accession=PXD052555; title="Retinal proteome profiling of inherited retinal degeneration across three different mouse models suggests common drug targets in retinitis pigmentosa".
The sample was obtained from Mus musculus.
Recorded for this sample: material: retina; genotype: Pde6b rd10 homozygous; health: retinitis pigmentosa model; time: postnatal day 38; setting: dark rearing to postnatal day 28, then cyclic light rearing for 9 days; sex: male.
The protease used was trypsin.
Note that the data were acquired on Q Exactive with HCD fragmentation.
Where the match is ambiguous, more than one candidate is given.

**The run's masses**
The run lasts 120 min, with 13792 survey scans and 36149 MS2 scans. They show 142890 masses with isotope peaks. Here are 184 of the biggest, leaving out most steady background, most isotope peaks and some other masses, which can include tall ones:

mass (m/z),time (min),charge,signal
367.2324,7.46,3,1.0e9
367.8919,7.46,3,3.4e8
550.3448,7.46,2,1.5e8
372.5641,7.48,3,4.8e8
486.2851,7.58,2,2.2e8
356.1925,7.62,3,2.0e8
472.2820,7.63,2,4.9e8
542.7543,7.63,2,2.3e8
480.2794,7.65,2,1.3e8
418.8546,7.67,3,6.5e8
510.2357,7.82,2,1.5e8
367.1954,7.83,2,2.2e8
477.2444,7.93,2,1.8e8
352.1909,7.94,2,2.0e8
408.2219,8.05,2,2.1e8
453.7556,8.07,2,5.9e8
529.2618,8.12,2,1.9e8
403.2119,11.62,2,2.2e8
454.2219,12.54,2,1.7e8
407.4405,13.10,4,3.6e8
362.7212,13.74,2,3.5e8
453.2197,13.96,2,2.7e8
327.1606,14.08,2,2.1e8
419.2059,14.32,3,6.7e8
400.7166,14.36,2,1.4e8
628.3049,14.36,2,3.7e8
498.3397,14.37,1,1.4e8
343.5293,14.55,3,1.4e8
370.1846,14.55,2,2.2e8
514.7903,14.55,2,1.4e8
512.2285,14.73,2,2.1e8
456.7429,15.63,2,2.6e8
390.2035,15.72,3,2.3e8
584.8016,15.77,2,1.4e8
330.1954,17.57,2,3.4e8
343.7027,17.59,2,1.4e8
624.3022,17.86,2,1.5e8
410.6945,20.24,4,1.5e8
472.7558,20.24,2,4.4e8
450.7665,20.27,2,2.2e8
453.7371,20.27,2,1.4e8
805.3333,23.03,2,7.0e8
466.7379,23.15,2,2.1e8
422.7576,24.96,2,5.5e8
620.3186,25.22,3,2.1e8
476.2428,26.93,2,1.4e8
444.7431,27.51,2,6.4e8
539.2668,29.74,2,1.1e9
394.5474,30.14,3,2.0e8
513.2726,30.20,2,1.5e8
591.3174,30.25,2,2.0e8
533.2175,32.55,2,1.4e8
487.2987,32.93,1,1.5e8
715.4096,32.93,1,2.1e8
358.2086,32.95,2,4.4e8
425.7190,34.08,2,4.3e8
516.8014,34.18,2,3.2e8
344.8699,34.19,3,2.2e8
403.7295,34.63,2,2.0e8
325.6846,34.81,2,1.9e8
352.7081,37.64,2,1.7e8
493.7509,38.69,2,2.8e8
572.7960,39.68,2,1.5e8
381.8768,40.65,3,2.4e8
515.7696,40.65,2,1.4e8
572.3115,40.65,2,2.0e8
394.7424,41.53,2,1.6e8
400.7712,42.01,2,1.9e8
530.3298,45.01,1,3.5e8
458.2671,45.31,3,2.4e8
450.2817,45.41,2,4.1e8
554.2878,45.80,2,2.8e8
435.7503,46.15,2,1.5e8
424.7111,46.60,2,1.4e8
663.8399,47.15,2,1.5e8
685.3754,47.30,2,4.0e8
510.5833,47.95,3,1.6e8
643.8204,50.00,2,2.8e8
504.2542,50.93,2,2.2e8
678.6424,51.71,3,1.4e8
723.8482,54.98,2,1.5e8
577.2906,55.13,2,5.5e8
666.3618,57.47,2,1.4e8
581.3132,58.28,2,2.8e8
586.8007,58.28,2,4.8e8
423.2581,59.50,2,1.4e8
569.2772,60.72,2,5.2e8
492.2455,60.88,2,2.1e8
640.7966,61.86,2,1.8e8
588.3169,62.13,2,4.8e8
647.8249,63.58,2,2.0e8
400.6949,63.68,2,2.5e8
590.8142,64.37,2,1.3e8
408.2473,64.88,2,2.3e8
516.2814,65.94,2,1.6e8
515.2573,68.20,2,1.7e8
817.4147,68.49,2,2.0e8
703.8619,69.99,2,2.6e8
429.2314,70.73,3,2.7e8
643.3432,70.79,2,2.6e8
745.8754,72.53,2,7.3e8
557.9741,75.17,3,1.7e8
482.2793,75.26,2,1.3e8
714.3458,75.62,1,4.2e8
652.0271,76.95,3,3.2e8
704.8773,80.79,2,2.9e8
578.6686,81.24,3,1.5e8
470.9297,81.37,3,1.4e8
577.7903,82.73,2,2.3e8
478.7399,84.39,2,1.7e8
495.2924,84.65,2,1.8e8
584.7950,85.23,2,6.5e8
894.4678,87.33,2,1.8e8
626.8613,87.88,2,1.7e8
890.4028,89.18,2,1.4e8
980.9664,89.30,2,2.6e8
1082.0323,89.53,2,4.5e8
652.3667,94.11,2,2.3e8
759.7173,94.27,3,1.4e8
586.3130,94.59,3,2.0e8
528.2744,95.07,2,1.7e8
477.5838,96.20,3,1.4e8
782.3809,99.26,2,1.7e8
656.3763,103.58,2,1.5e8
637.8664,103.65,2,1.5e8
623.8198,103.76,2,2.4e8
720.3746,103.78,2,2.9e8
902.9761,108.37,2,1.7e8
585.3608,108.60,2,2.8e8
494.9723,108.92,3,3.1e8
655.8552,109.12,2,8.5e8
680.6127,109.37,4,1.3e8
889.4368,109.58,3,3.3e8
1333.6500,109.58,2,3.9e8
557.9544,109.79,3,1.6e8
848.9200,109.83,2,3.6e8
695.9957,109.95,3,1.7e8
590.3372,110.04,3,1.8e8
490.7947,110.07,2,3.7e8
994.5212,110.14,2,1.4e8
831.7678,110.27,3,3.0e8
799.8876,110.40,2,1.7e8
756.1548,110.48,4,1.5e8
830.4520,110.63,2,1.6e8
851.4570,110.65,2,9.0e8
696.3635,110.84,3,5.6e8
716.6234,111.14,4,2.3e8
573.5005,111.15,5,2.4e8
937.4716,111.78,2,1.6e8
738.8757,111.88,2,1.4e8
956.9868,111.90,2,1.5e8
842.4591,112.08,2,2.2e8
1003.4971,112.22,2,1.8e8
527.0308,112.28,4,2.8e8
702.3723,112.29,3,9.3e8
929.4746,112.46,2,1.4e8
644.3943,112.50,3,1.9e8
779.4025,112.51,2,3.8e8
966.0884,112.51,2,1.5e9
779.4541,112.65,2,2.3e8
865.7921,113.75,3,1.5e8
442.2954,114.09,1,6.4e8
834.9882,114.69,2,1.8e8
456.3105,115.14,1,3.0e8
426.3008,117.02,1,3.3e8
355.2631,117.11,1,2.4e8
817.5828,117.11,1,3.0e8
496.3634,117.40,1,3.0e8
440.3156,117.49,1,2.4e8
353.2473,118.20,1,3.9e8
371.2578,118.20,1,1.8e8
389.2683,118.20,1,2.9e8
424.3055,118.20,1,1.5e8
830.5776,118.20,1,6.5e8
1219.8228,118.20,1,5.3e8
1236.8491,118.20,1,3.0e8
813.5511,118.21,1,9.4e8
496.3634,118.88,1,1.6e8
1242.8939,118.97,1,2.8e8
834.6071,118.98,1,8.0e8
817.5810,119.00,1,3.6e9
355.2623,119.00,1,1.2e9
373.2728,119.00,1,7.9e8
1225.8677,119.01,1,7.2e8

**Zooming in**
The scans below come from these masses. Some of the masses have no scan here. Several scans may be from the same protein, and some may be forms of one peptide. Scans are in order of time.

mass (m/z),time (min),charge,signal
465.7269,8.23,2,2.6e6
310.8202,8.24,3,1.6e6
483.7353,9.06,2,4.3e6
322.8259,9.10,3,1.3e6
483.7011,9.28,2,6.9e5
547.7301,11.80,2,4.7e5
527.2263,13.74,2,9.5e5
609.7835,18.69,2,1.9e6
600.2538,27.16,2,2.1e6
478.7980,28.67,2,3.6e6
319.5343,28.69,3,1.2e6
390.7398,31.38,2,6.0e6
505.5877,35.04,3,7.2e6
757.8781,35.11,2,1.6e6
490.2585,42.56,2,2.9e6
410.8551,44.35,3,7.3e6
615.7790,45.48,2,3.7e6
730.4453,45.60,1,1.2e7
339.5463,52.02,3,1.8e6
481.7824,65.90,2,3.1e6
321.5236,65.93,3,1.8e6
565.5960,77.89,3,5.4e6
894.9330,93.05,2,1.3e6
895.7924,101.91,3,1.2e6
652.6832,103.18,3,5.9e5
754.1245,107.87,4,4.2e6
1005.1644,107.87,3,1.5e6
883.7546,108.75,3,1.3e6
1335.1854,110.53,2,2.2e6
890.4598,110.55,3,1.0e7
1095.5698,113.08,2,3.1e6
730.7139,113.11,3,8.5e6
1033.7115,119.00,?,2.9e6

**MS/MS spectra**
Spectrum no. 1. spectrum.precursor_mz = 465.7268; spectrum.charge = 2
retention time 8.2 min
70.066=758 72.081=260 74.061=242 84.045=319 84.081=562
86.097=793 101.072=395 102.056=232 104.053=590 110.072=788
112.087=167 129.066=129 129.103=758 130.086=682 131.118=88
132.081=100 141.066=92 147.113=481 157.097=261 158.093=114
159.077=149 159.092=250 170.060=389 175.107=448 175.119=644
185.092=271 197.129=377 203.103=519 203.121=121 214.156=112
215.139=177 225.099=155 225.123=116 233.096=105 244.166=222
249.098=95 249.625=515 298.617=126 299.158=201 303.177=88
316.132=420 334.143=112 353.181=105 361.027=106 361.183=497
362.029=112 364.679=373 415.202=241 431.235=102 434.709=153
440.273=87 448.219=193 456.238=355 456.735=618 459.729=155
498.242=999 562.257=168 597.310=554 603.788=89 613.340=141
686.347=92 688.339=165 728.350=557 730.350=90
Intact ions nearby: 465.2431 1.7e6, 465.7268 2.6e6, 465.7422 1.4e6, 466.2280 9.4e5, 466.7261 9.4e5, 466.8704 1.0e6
Explained peaks: {"72.081": "imm V", "74.061": "a1", "84.045": "imm E-H2O", "102.056": "imm E", "104.053": "imm M", "110.072": "imm H", "112.087": "imm R-NH3", "158.093": "y1-NH3", "175.107": "a2", "175.119": "y1", "185.092": "b2-H2O", "203.103": "b2", "233.096": "internal-TM", "249.625": "y4++", "299.158": "y5++", "316.132": "b3-H2O", "334.143": "b3", "361.183": "y3", "364.679": "y6++", "415.202": "y7++", "498.242": "y4", "597.310": "y5", "728.350": "y6"}
Top hit: TTMVHGER
Chance of being right: 99%

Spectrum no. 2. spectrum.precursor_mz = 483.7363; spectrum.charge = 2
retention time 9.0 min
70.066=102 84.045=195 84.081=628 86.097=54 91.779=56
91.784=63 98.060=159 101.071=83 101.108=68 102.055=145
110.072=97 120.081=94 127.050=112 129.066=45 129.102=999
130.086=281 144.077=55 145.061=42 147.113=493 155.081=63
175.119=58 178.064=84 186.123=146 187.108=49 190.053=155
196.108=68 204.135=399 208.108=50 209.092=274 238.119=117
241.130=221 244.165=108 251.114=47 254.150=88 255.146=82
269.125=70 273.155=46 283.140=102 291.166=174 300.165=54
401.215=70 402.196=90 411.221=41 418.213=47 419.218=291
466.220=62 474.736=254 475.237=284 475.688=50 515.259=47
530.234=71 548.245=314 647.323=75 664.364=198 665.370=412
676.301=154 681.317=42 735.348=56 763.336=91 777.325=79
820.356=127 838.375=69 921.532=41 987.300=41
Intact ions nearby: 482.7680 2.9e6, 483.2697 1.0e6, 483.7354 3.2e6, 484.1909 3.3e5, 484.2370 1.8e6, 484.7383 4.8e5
Explained peaks: {"84.045": "imm E-H2O", "84.081": "imm K-NH3", "101.071": "imm Q", "101.108": "imm K", "102.055": "a1", "120.081": "imm F", "129.102": "y1-H2O", "130.086": "y1-NH3", "147.113": "y1", "186.123": "y2-H2O", "187.108": "y2-NH3", "204.135": "y2", "269.125": "b2-NH3", "273.155": "y3-H2O", "291.166": "y3", "401.215": "y4-H2O", "402.196": "y4-NH3", "419.218": "y4", "474.736": "parent-H2O++", "475.237": "parent-H2O++ 13C", "530.234": "b4-H2O", "548.245": "b4", "676.301": "b5", "681.317": "y6", "763.336": "b6", "820.356": "b7"}
Top hit: ERFDQSGK
Chance of being right: 99%

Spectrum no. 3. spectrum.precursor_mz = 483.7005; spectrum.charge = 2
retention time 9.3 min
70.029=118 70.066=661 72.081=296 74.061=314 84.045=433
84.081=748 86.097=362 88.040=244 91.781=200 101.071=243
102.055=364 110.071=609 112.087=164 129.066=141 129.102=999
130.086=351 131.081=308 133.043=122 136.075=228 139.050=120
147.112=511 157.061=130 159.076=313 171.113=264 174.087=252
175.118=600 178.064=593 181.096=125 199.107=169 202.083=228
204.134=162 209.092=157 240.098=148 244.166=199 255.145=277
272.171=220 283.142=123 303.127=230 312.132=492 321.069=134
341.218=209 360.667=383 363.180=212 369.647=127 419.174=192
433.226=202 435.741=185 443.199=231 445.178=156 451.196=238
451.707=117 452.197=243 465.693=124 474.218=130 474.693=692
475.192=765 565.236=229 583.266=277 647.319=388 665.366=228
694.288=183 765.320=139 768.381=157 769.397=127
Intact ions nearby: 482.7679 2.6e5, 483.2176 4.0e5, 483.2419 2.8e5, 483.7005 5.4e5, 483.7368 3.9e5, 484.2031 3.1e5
Explained peaks: {"84.045": "imm E-H2O", "88.040": "imm D", "102.055": "imm E", "112.087": "imm R-NH3", "174.087": "a2", "175.118": "y1", "202.083": "b2", "363.180": "y3", "474.693": "parent-H2O++", "475.192": "parent-NH3++", "565.236": "y5", "694.288": "y6", "765.320": "y7"}
Top hit: NSAESDGMR
Chance of being right: 99%

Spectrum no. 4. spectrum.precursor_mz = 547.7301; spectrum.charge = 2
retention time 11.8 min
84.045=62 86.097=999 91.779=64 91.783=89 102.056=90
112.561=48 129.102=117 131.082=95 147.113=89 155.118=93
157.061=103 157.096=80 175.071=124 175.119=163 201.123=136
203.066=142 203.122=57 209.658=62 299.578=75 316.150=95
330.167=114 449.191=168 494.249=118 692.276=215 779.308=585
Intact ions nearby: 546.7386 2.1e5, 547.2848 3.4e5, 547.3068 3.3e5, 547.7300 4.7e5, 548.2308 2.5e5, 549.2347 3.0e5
Explained peaks: {"84.045": "imm E-H2O", "86.097": "imm L/I", "102.056": "imm E", "175.071": "a2", "175.119": "y1", "201.123": "internal-IS", "203.066": "b2", "316.150": "b3", "449.191": "y3", "692.276": "y5", "779.308": "y6"}
Top hit: SDISNENC(+57.02)R
Chance of being right: 99%

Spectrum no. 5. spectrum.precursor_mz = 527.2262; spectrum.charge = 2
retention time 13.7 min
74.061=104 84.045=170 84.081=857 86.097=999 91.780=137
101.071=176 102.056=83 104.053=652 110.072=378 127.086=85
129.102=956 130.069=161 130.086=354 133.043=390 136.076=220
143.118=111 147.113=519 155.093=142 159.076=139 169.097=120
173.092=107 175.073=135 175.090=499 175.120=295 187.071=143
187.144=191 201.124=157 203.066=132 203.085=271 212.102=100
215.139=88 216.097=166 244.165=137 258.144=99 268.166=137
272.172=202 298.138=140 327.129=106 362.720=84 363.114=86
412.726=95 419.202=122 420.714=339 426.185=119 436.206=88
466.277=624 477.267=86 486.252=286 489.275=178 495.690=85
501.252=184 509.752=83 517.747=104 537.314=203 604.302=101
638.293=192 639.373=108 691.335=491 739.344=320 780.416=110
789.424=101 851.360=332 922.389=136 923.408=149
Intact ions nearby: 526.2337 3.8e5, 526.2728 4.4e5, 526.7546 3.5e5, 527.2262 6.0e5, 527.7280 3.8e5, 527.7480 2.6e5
Explained peaks: {"74.061": "imm T", "104.053": "imm M", "133.043": "imm C(cam)", "175.090": "a2", "175.120": "y1", "203.085": "b2", "363.114": "b3", "426.185": "y7++", "489.275": "y4", "604.302": "y5", "691.335": "y6", "851.360": "y7"}
Top hit: MAC(+57.02)SDNTVR
Chance of being right: 99%

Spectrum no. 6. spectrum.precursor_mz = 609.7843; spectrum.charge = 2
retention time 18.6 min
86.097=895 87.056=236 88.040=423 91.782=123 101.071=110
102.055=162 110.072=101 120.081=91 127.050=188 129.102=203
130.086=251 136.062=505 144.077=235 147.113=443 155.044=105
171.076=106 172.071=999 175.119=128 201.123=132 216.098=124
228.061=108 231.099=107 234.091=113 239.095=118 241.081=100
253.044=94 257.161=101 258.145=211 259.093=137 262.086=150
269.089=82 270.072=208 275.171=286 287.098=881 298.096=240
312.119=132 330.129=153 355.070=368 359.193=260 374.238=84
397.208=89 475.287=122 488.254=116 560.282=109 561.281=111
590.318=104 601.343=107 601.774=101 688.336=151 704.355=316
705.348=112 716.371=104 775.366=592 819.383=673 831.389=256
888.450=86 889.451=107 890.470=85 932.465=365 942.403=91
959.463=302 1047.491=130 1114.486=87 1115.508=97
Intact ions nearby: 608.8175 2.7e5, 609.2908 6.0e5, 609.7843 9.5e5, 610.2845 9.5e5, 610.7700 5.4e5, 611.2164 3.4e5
Explained peaks: {"86.097": "imm L/I", "87.056": "a1", "88.040": "imm D", "101.071": "imm Q", "129.102": "y1-H2O", "130.086": "y1-NH3", "144.077": "a2", "147.113": "y1", "155.044": "b2-NH3", "172.071": "b2", "201.123": "internal-TV", "257.161": "y2-H2O", "258.145": "y2-NH3", "269.089": "b3-H2O", "270.072": "b3-NH3", "275.171": "y2", "287.098": "b3", "374.238": "y3", "475.287": "y4", "590.318": "y5", "704.355": "y6", "819.383": "y7", "932.465": "y8", "1047.491": "y9"}
Top hit: NGDIDNDTVQK
Chance of being right: 99%

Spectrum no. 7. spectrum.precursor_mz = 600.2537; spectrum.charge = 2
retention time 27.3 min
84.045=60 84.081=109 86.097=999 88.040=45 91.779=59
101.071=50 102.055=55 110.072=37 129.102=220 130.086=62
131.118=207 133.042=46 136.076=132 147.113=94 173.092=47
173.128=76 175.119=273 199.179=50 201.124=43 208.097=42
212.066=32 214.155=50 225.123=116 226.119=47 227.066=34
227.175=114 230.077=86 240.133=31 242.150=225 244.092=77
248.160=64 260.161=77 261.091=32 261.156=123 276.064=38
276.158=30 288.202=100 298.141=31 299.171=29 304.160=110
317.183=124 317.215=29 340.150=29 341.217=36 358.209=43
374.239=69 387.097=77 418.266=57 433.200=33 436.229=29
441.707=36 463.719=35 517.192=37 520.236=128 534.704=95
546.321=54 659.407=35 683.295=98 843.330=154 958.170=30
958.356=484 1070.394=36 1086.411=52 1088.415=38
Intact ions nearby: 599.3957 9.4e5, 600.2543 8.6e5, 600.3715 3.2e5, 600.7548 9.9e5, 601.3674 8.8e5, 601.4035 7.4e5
Explained peaks: {"84.045": "imm E-H2O", "86.097": "imm L/I", "88.040": "imm D", "101.071": "imm Q", "102.055": "imm E", "133.042": "imm C(cam)", "136.076": "imm Y", "175.119": "y1", "214.155": "a2", "225.123": "b2-NH3", "242.150": "b2", "244.092": "internal-QD", "276.064": "internal-DC(+57.02)", "304.160": "y2", "340.150": "b3-NH3", "433.200": "y3", "520.236": "y4", "534.704": "y8-H2O++", "683.295": "y5", "843.330": "y6", "958.356": "y7", "1086.411": "y8"}
Top hit: IQDC(+57.02)YSEER
Chance of being right: 99%

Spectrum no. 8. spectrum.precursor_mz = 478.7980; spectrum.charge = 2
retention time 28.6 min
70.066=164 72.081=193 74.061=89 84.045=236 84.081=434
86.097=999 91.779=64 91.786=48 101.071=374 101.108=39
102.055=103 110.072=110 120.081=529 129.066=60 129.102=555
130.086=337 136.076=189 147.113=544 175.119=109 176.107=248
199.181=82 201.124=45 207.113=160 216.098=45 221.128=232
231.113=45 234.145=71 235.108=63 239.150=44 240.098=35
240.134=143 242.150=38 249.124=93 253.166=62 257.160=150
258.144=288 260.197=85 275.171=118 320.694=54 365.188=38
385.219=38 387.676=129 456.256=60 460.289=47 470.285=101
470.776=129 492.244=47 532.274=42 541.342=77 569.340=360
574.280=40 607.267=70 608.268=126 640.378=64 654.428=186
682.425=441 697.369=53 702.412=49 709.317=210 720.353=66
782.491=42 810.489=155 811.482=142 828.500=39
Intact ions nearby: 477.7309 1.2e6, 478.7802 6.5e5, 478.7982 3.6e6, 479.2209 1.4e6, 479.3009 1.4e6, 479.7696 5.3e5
Explained peaks: {"84.045": "imm Q-NH3", "84.081": "imm K-NH3", "86.097": "imm L/I", "101.071": "imm Q", "101.108": "imm K", "129.102": "y1-H2O", "130.086": "y1-NH3", "147.113": "y1", "253.166": "b2-NH3", "257.160": "y2-H2O", "258.144": "y2-NH3", "275.171": "y2", "385.219": "b3", "456.256": "b4", "470.285": "parent-NH3++", "541.342": "a5", "569.340": "b5", "654.428": "a6", "682.425": "b6", "782.491": "a7", "810.489": "b7"}
Top hit: IRDALIQK
Chance of being right: 98%

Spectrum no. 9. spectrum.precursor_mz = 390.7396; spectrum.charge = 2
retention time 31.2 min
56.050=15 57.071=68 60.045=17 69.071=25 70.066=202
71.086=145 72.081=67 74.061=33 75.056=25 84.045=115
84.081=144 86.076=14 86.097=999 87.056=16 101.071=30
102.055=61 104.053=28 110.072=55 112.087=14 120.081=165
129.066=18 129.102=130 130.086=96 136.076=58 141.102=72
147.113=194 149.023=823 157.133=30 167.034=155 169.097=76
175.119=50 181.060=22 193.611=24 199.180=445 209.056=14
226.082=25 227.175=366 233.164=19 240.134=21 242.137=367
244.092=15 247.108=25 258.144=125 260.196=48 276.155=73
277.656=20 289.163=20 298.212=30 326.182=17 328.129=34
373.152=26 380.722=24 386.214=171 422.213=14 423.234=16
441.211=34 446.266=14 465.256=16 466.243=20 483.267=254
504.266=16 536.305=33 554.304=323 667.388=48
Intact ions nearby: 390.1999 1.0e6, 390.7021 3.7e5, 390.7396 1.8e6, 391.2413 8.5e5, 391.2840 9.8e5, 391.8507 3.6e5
Explained peaks: {"70.066": "imm P", "86.097": "imm L/I", "112.087": "imm R-NH3", "141.102": "internal-AP-CO", "169.097": "internal-AP", "175.119": "y1", "193.611": "y4++", "199.180": "a2", "227.175": "b2", "242.137": "y5++", "277.656": "y6++", "289.163": "y3", "298.212": "b3", "386.214": "y4", "466.243": "y5-NH3", "483.267": "y5", "554.304": "y6", "667.388": "y7"}
Top hit: ILAPPGGR
Chance of being right: 99%

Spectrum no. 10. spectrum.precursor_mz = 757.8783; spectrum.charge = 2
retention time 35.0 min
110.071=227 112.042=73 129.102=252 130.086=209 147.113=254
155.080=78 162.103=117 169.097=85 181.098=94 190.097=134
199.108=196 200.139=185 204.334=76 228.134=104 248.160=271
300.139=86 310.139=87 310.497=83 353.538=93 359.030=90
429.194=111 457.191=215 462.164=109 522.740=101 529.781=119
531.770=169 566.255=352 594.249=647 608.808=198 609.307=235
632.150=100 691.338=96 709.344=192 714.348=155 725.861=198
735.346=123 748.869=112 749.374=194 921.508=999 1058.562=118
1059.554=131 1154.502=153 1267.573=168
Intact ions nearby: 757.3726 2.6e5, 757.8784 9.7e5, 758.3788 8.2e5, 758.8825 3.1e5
Explained peaks: {"110.071": "imm H", "129.102": "y1-H2O", "130.086": "y1-NH3", "147.113": "y1", "169.097": "internal-PA", "181.098": "b2-H2O", "199.108": "b2", "248.160": "y2", "310.139": "b3-H2O", "429.194": "a4", "457.191": "b4", "529.781": "y9++", "566.255": "a5", "594.249": "b5", "709.344": "y12++", "748.869": "parent-H2O++", "749.374": "parent-NH3++", "921.508": "y8", "1058.562": "y9", "1154.502": "b10", "1267.573": "b11"}
Top hit: PTEEHPAYTQITK
Chance of being right: 99%

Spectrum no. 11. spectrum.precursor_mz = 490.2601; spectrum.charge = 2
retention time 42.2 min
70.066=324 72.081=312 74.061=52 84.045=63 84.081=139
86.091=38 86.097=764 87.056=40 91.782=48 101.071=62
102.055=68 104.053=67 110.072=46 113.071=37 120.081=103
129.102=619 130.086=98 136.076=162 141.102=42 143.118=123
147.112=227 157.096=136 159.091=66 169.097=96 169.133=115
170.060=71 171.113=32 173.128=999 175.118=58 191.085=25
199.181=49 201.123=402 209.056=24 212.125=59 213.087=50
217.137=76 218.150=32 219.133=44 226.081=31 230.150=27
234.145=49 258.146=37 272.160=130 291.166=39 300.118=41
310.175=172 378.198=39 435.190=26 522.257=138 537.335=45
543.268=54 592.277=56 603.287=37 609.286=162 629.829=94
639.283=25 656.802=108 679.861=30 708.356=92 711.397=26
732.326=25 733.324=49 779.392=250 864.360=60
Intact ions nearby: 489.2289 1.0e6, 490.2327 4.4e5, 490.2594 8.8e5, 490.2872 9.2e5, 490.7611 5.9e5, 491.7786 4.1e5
Explained peaks: none made
Top hit: unidentified

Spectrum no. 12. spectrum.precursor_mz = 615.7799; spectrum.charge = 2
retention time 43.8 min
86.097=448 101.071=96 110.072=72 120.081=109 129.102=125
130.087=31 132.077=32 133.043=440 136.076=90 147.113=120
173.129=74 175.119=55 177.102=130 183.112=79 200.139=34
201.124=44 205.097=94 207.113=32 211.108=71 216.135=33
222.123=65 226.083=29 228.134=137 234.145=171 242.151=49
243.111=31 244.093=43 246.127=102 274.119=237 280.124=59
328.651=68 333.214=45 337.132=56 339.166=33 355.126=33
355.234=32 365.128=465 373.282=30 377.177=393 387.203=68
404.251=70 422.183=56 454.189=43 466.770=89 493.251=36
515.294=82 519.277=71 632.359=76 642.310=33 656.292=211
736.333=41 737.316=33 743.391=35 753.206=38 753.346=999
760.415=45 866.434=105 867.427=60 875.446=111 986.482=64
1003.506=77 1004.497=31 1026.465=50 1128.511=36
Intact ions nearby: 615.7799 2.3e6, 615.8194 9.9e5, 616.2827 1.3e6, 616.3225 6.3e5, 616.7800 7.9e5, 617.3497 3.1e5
Explained peaks: {"86.097": "imm L/I", "110.072": "imm H", "120.081": "imm F", "133.043": "imm C(cam)", "175.119": "y1", "177.102": "a2", "205.097": "b2", "328.651": "y5++", "337.132": "a3", "365.128": "b3", "377.177": "y6++", "422.183": "y3", "656.292": "y5", "753.346": "y6", "866.434": "y7", "1026.465": "y8"}
Top hit: GFC(+57.02)LPPHC(+57.02)SR
Chance of being right: 99%
Probably mixed in: LNQDQLDAVSK/2 at m/z 615.82, with y1 147.113, b2 228.134, y2 234.145, y3 333.214, y4 404.251, y5 519.277, y6 632.359, y8 875.446, y9 1003.506

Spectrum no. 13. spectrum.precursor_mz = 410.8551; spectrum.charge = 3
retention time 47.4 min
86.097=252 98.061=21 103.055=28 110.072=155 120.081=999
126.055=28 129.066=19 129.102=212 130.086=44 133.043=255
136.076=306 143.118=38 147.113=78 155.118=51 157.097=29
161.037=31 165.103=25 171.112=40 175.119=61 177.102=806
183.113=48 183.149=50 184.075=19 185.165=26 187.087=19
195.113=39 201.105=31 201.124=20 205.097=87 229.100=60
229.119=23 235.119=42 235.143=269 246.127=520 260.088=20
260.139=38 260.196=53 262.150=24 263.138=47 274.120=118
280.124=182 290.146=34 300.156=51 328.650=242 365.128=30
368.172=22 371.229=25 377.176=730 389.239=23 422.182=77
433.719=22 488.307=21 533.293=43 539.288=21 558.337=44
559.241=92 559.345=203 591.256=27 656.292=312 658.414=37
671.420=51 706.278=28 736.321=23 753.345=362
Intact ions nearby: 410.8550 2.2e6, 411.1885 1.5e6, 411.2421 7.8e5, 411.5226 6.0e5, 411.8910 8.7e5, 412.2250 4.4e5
Same neutral mass as scan 12, at another charge, but 4 min later. Shared peaks include scan 12's b2, b3, y1, y3, y5, y5++, y6 and y6++.
Explained peaks: {"86.097": "imm L/I", "110.072": "imm H", "120.081": "imm F", "133.043": "imm C(cam)", "175.119": "y1", "177.102": "a2", "187.087": "b2-H2O", "195.113": "internal-PP", "205.097": "b2", "235.119": "internal-PH", "246.127": "internal-C(+57.02)L-CO", "262.150": "y2", "274.120": "internal-C(+57.02)L", "280.124": "y4++", "328.650": "y5++", "365.128": "b3", "368.172": "y6-H2O++", "377.176": "y6++", "422.182": "y3", "433.719": "y7++", "559.241": "y4", "656.292": "y5", "736.321": "y6-NH3", "753.345": "y6"}
Top hit: GFC(+57.02)LPPHC(+57.02)SR
Chance of being right: 99%

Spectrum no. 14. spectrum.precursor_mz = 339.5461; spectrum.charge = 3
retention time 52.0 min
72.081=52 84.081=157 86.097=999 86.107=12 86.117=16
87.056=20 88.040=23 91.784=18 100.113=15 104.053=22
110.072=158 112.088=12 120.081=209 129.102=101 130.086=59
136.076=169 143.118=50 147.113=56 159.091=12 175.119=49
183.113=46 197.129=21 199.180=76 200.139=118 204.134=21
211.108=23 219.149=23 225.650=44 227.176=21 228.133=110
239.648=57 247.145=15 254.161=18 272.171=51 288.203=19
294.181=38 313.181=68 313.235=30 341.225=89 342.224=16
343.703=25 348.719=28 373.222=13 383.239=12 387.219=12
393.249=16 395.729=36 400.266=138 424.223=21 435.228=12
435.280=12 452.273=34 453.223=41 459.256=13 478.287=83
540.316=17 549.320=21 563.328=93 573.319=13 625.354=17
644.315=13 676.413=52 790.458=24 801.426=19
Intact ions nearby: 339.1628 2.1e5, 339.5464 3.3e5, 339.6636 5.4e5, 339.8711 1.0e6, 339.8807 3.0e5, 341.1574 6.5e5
Explained peaks: {"84.081": "imm K-NH3", "86.097": "imm L/I", "87.056": "imm N", "112.088": "imm R-NH3", "129.102": "y1-H2O", "130.086": "y1-NH3", "136.076": "imm Y", "147.113": "y1", "199.180": "a2", "200.139": "internal-LN-CO", "227.176": "b2", "228.133": "internal-LN", "254.161": "internal-PR", "383.239": "y3-NH3", "387.219": "y6-NH3++", "395.729": "y6++", "400.266": "y3", "452.273": "y7++", "563.328": "y4", "676.413": "y5", "790.458": "y6"}
Top hit: ILNLYPRK
Chance of being right: 99%
Probably mixed in: RALHFVFK/3 at m/z 339.87, with y2 294.181, y3 393.249, b4 478.287, y4 540.316, b5 625.354

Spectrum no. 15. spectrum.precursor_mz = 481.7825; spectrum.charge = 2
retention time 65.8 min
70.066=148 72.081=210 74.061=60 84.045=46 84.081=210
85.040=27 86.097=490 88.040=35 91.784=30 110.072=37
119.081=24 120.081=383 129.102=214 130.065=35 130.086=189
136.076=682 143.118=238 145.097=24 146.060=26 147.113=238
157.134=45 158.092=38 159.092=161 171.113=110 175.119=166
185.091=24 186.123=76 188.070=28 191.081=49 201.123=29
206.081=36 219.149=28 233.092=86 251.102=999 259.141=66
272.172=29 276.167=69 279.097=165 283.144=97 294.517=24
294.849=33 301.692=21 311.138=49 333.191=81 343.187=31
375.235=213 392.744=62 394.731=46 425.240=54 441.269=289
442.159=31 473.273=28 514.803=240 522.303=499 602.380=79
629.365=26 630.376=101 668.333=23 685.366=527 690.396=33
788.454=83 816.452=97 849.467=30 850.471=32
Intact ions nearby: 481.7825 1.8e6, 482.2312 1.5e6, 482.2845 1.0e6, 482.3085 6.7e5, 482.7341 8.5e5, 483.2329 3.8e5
Explained peaks: {"72.081": "imm V", "84.081": "imm K-NH3", "86.097": "imm L/I", "120.081": "imm F", "129.102": "y1-H2O", "130.086": "y1-NH3", "143.118": "a2", "147.113": "y1", "159.092": "imm W", "171.113": "b2", "333.191": "y2", "425.240": "y7++", "473.273": "parent-NH3++", "602.380": "a6", "630.376": "b6", "788.454": "a7", "816.452": "b7", "849.467": "y7", "850.471": "y7 13C"}
Top hit: LGFRGVWK
Chance of being right: 85%
Runners-up: something else 15%
Probably mixed in: DYYFVTR/2 at m/z 482.23, with y1 175.119, y2 276.167, b2 279.097, y3 375.235, b3 442.159, y4 522.303, y5 685.366

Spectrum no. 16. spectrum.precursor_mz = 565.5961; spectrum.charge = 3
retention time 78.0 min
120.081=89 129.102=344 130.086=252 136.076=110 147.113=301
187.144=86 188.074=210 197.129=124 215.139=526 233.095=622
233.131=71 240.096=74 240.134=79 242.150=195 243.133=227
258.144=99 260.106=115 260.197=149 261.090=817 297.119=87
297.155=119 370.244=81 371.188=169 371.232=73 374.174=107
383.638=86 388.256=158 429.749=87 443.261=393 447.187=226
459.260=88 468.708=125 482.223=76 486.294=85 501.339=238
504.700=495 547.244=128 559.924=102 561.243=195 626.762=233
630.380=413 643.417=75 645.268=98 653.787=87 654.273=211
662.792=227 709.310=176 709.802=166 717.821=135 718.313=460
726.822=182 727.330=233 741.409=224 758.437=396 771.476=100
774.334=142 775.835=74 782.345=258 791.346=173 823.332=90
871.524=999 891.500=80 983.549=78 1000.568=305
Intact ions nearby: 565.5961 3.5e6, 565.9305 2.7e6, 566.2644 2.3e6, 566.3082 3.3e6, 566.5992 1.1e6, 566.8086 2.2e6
Explained peaks: {"129.102": "y1-H2O", "130.086": "y1-NH3", "147.113": "y1", "215.139": "a2", "243.133": "b2", "258.144": "y2-NH3", "297.155": "internal-PAQ", "371.188": "b3", "443.261": "y4", "559.924": "parent-NH3+++", "561.243": "y10-H2O++", "653.787": "y12-H2O++", "654.273": "y12-NH3++", "662.792": "y12++", "717.821": "y13-H2O++", "718.313": "y13-NH3++", "726.822": "y13++", "727.330": "y13++ 13C", "782.345": "y14-H2O++", "791.346": "y14++", "823.332": "y7-NH3"}
Top hit: LEQGQAIDDLMPAQK plus a calcium ion in place of two protons (+37.947 Da), site not determined
Chance of being right: 40%
Runners-up: something else 60%

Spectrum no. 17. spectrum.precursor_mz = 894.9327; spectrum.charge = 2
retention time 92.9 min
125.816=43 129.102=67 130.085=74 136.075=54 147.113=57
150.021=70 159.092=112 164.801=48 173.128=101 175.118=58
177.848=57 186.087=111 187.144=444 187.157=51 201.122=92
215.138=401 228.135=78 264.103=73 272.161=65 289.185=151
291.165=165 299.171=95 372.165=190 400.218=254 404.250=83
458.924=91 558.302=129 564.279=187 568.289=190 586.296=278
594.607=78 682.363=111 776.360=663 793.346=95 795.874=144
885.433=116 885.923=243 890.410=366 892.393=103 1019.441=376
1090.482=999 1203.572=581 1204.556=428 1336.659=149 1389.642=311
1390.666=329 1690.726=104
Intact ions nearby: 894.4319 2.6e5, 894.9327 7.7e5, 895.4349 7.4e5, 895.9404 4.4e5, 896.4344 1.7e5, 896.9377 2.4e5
Explained peaks: {"129.102": "y1-H2O", "130.085": "y1-NH3", "147.113": "y1", "159.092": "imm W", "186.087": "internal-GQ", "187.144": "a2", "215.138": "b2", "272.161": "b3", "291.165": "y3", "299.171": "internal-LGQ", "372.165": "internal-GQW", "400.218": "b4", "404.250": "y4", "558.302": "a5", "564.279": "y5", "568.289": "b5-H2O", "586.296": "b5", "682.363": "b6-NH3", "776.360": "y7", "885.923": "parent-H2O++", "890.410": "y8", "1019.441": "y9", "1090.482": "y10", "1203.572": "y11", "1389.642": "y12"}
Top hit: TLGQWIAENPDC(+57.02)LGSK
Chance of being right: 99%

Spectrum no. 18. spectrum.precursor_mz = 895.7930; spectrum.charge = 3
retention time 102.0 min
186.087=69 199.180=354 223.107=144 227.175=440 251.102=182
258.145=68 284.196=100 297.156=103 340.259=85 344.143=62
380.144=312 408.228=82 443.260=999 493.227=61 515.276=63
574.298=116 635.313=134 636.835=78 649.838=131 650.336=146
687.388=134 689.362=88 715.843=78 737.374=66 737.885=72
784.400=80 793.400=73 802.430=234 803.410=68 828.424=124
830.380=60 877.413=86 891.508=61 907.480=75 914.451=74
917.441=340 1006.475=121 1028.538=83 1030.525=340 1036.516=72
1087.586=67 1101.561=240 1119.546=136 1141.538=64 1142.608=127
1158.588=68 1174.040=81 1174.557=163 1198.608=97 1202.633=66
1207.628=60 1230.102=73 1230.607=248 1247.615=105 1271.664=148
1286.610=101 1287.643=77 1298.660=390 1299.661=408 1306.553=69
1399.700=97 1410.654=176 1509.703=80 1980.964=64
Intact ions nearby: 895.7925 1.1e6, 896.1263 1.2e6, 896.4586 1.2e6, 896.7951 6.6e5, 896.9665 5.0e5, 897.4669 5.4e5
Explained peaks: {"186.087": "internal-QG", "199.180": "a2", "227.175": "b2", "258.145": "y2-NH3", "297.156": "internal-PAQ", "340.259": "b3", "344.143": "internal-IDD", "443.260": "y4", "515.276": "b8++", "574.298": "y5", "635.313": "y12-NH3++", "687.388": "y6", "784.400": "y7-H2O", "828.424": "b14++", "917.441": "y8", "1030.525": "y9", "1101.561": "y10", "1142.608": "b9", "1230.102": "y21++", "1271.664": "b10", "1980.964": "b17-H2O"}
Top hit: LLIEM(+15.99)EQRLEQGQAIDDLMPAQK
Chance of being right: 99%

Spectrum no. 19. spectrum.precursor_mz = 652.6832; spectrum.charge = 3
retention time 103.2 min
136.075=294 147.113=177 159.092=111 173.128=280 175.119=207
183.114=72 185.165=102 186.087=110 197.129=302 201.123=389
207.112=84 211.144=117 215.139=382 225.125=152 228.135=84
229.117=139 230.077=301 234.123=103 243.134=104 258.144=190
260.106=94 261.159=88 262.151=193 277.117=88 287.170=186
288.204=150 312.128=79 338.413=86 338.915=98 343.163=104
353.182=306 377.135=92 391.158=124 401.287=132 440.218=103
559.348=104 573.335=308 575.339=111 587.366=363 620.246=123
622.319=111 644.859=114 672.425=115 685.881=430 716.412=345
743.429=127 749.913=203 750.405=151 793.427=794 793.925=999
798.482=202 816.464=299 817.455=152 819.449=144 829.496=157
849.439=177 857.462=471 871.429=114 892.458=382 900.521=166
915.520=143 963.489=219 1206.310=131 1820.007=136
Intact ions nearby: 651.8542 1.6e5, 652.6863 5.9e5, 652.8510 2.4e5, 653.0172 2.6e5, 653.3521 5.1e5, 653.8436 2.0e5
Explained peaks: {"159.092": "imm W", "175.119": "y1", "215.139": "a2", "225.125": "b2-H2O", "243.134": "b2", "288.204": "y2", "353.182": "b3-H2O", "401.287": "y3", "440.218": "b4-H2O", "587.366": "y4", "685.881": "y11++", "716.412": "y5", "749.913": "y12++", "793.427": "y13++", "793.925": "y13++ 13C", "829.496": "y6", "857.462": "y14++", "900.521": "y7"}
Top hit: ELQSQGRQEALEWLIR
Chance of being right: 99%

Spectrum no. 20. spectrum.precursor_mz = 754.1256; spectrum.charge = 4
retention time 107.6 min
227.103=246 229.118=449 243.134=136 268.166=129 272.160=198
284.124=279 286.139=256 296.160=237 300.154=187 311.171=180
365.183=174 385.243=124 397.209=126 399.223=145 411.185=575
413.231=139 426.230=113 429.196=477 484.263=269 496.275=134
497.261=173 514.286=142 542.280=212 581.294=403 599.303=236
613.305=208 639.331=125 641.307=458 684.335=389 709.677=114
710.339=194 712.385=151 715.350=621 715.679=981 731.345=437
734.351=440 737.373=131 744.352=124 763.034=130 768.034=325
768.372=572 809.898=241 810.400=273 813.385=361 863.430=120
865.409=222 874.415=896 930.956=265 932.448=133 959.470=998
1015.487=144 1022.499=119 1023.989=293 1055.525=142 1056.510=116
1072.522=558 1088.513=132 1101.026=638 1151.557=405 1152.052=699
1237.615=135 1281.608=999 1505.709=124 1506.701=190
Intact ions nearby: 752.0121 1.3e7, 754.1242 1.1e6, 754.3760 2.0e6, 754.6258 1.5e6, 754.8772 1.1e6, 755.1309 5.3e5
Explained peaks: {"227.103": "internal-PE", "229.118": "internal-LD", "243.134": "internal-IE", "272.160": "internal-GIT", "284.124": "internal-GPE", "286.139": "internal-DLG", "296.160": "b3-H2O", "300.154": "internal-ALD", "385.243": "internal-LGIT", "397.209": "internal-PEGI", "399.223": "internal-LDLG", "411.185": "b4-H2O", "413.231": "y3", "429.196": "b4", "484.263": "y4", "514.286": "a5", "542.280": "b5", "581.294": "b6-H2O", "599.303": "b6", "613.305": "y5", "639.331": "internal-PEGIEI", "641.307": "y11++", "684.335": "y6", "712.385": "b7", "715.350": "y19+++", "715.679": "y19+++ 13C", "734.351": "y20+++", "744.352": "y13-H2O++", "768.034": "y21+++", "768.372": "y21+++ 13C", "809.898": "y14++", "810.400": "y14++ 13C", "813.385": "y7", "865.409": "y15-H2O++", "874.415": "y15++", "930.956": "y16++", "959.470": "y17++", "1015.487": "y18-NH3++", "1023.989": "y18++", "1055.525": "y9", "1072.522": "y19++", "1101.026": "y20++", "1151.557": "y21++", "1152.052": "y21++ 13C", "1281.608": "y11", "1505.709": "y13", "1506.701": "y13 13C"}
Top hit: EALDLGITGPEGIEISHPEELEAEATHR
Chance of being right: 99%

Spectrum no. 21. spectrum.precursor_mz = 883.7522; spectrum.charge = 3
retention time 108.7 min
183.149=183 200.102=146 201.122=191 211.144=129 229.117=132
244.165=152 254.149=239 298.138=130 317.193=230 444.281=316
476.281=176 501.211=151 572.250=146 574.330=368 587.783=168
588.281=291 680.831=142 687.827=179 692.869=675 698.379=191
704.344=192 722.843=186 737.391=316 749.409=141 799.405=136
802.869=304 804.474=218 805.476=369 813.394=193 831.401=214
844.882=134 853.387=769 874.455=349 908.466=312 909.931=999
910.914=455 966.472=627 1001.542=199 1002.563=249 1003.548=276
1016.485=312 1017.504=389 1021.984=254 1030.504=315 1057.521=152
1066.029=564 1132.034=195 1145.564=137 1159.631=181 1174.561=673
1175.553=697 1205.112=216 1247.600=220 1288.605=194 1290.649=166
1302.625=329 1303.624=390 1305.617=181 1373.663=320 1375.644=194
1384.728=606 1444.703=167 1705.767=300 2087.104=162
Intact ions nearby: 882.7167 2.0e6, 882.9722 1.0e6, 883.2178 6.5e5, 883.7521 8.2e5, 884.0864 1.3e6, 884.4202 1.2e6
Explained peaks: {"200.102": "internal-AQ", "317.193": "y3", "501.211": "b6-H2O", "572.250": "b7-H2O", "574.330": "y6", "587.783": "y11++", "722.843": "y14++", "737.391": "y7", "802.869": "y15++", "813.394": "b9-H2O", "831.401": "b9", "844.882": "y16-NH3++", "853.387": "y16++", "874.455": "y8", "909.931": "y17++", "966.472": "y18++", "1021.984": "y19-NH3++", "1030.504": "y19++", "1057.521": "y20-NH3++", "1066.029": "y20++", "1174.561": "y11", "1302.625": "y12", "1303.624": "y12 13C", "1373.663": "y13", "1444.703": "y14", "1705.767": "y16"}
Top hit: GVGSSMAQLLTC(+57.02)AAQGNEHYTGVAAR
Chance of being right: 99%

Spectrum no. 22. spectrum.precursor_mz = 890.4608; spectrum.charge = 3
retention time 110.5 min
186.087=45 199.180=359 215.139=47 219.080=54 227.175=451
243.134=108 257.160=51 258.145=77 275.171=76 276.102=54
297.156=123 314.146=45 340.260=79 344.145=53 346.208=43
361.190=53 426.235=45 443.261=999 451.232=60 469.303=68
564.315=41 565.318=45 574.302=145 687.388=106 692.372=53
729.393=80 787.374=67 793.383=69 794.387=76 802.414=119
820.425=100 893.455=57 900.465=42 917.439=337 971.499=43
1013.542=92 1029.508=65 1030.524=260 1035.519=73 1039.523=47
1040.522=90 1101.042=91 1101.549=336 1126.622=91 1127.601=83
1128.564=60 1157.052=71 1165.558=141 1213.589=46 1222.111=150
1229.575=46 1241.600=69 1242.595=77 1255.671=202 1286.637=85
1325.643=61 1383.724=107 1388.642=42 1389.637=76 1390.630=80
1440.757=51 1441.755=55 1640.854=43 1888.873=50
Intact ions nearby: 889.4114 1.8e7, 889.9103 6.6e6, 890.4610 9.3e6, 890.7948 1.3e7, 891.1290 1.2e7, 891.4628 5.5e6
Compared with scan 18, this peptide measures about 16.00 Da lighter. The peaks in common include scan 18's b2, b3, y4, y5, y6, y8, y9 and y10. Shifted by that mass, divided by the ion's charge: scan 18's b9 to 1126.622, b10 to 1255.671, b14++ to 820.425, y21++ to 1222.111.
Explained peaks: {"186.087": "internal-QG", "199.180": "a2", "215.139": "internal-IE-CO", "227.175": "b2", "243.134": "internal-IE", "257.160": "y2-H2O", "258.145": "y2-NH3", "275.171": "y2", "297.156": "internal-PAQ", "314.146": "internal-QGQ", "340.260": "b3", "344.145": "internal-IDD", "346.208": "y3", "426.235": "y4-NH3", "443.261": "y4", "469.303": "b4", "574.302": "y5", "687.388": "y6", "692.372": "b11++", "729.393": "b6", "802.414": "y7", "820.425": "b14++", "917.439": "y8", "1013.542": "b8", "1030.524": "y9", "1035.519": "y18++", "1039.523": "b18-H2O++", "1101.042": "y19++", "1101.549": "y10", "1126.622": "b9", "1157.052": "y20-NH3++", "1165.558": "y20++", "1213.589": "y21-NH3++", "1222.111": "y21++", "1255.671": "b10", "1286.637": "y12", "1383.724": "b11", "1440.757": "b12", "1441.755": "b12 13C"}
Top hit: LLIEMEQRLEQGQAIDDLMPAQK
Chance of being right: 99%

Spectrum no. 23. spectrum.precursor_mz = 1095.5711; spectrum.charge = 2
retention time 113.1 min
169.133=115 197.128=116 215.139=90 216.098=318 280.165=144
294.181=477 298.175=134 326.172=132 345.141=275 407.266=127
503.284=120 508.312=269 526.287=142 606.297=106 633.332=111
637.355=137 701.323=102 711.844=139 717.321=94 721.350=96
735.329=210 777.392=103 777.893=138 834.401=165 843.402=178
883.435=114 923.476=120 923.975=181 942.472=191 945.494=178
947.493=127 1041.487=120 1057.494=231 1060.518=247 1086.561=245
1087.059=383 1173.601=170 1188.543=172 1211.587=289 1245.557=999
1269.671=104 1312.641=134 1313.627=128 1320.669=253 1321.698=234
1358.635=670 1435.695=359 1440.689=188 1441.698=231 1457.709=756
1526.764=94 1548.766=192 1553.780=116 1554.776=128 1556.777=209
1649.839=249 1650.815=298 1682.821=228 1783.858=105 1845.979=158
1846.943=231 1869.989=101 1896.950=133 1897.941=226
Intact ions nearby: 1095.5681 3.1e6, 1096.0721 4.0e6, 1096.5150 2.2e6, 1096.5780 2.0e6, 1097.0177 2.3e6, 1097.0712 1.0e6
Explained peaks: {"294.181": "y2", "407.266": "y3", "508.312": "y4", "606.297": "b10++", "633.332": "b5", "637.355": "y5", "711.844": "b12-H2O++", "777.392": "b13++", "777.893": "b13++ 13C", "883.435": "b15-H2O++", "1041.487": "b8", "1086.561": "parent-H2O++", "1087.059": "parent-NH3++", "1211.587": "b10", "1312.641": "b11", "1440.689": "b12", "1441.698": "b12 13C", "1553.780": "b13", "1554.776": "b13 13C", "1682.821": "b14", "1783.858": "b15", "1896.950": "b16", "1897.941": "b16 13C"}
Top hit: EVFTRFC(+57.02)TGLTQIETLFK
Chance of being right: 99%
Probably mixed in: AGYTDQVVIGMDVAASEFYR/2 at m/z 1096.52, with y5 701.323, b7 735.329, b8 834.401, y7 843.402, y8 942.472, y9 1057.494, y11 1245.557, y12 1358.635, y13 1457.709, y14 1556.777

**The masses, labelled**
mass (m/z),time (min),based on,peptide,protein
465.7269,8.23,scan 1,TTMVHGER,Ank2 (or a close relative)
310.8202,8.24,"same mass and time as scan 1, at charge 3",TTMVHGER,Ank2 (or a close relative)
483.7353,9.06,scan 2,ERFDQSGK,Tppp
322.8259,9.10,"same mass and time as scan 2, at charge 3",ERFDQSGK,Tppp
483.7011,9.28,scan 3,NSAESDGMR,Xpnpep1
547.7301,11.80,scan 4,SDISNENC(+57.02)R,Gpnmb
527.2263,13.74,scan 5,MAC(+57.02)SDNTVR,Mpi
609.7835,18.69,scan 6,NGDIDNDTVQK,Pfkp
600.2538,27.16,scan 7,IQDC(+57.02)YSEER,a variant or close relative of Scgb2b7
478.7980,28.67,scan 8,IRDALIQK,Impact
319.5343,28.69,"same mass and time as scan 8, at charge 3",IRDALIQK,Impact
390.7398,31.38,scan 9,ILAPPGGR,Dpysl5
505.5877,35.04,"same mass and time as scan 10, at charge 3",PTEEHPAYTQITK,Scamp1
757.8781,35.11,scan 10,PTEEHPAYTQITK,Scamp1
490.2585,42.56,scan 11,not assigned,-
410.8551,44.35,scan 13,GFC(+57.02)LPPHC(+57.02)SR,Ckb
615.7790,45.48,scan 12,GFC(+57.02)LPPHC(+57.02)SR,Ckb
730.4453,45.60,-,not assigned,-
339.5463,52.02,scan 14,ILNLYPRK,Dpysl5
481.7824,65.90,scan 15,LGFRGVWK,Slc25a3
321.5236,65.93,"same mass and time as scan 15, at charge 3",LGFRGVWK,Slc25a3
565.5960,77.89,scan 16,LEQGQAIDDLMPAQK with a calcium ion in place of two protons (+37.947 Da); the site is not settled (only a guess),"Ckb, if the peptide is right"
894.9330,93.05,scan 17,TLGQWIAENPDC(+57.02)LGSK,Mpi
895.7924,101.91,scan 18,LLIEM(+15.99)EQRLEQGQAIDDLMPAQK,Ckb
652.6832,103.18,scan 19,ELQSQGRQEALEWLIR,Xpnpep1
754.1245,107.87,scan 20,EALDLGITGPEGIEISHPEELEAEATHR,Dpysl5
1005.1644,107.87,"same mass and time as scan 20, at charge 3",EALDLGITGPEGIEISHPEELEAEATHR,Dpysl5
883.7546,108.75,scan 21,GVGSSMAQLLTC(+57.02)AAQGNEHYTGVAAR,Tln2
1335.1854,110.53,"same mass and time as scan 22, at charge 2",LLIEMEQRLEQGQAIDDLMPAQK,Ckb
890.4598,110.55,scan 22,LLIEMEQRLEQGQAIDDLMPAQK,Ckb
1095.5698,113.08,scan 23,EVFTRFC(+57.02)TGLTQIETLFK,Ckb
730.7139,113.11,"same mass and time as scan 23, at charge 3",EVFTRFC(+57.02)TGLTQIETLFK,Ckb
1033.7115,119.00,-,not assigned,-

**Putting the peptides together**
- Scans 3 and 19: 2 peptides of Xaa-Pro aminopeptidase 1 (Xpnpep1, Q6P1B1). These scans cover residues 323-331 and 599-614 of its 623 residues.
- Scans 5 and 17: 2 peptides of Mannose-6-phosphate isomerase (Mpi, Q924M7). These scans cover residues 70-85 and 287-295 of its 423 residues.
- Scans 9, 14 and 20: 3 peptides of Dihydropyrimidinase-related protein 5 (Dpysl5, Q9EQF6). These scans cover residues 204-231, 384-391 and 552-559 of its 564 residues.
- Scans 12, 13, 18, 22 and 23: 3 peptides of Creatine kinase B-type (Ckb, Q04447). These scans cover residues 139-148, 248-265 and 359-381 of its 381 residues. Scan 16 may belong here too.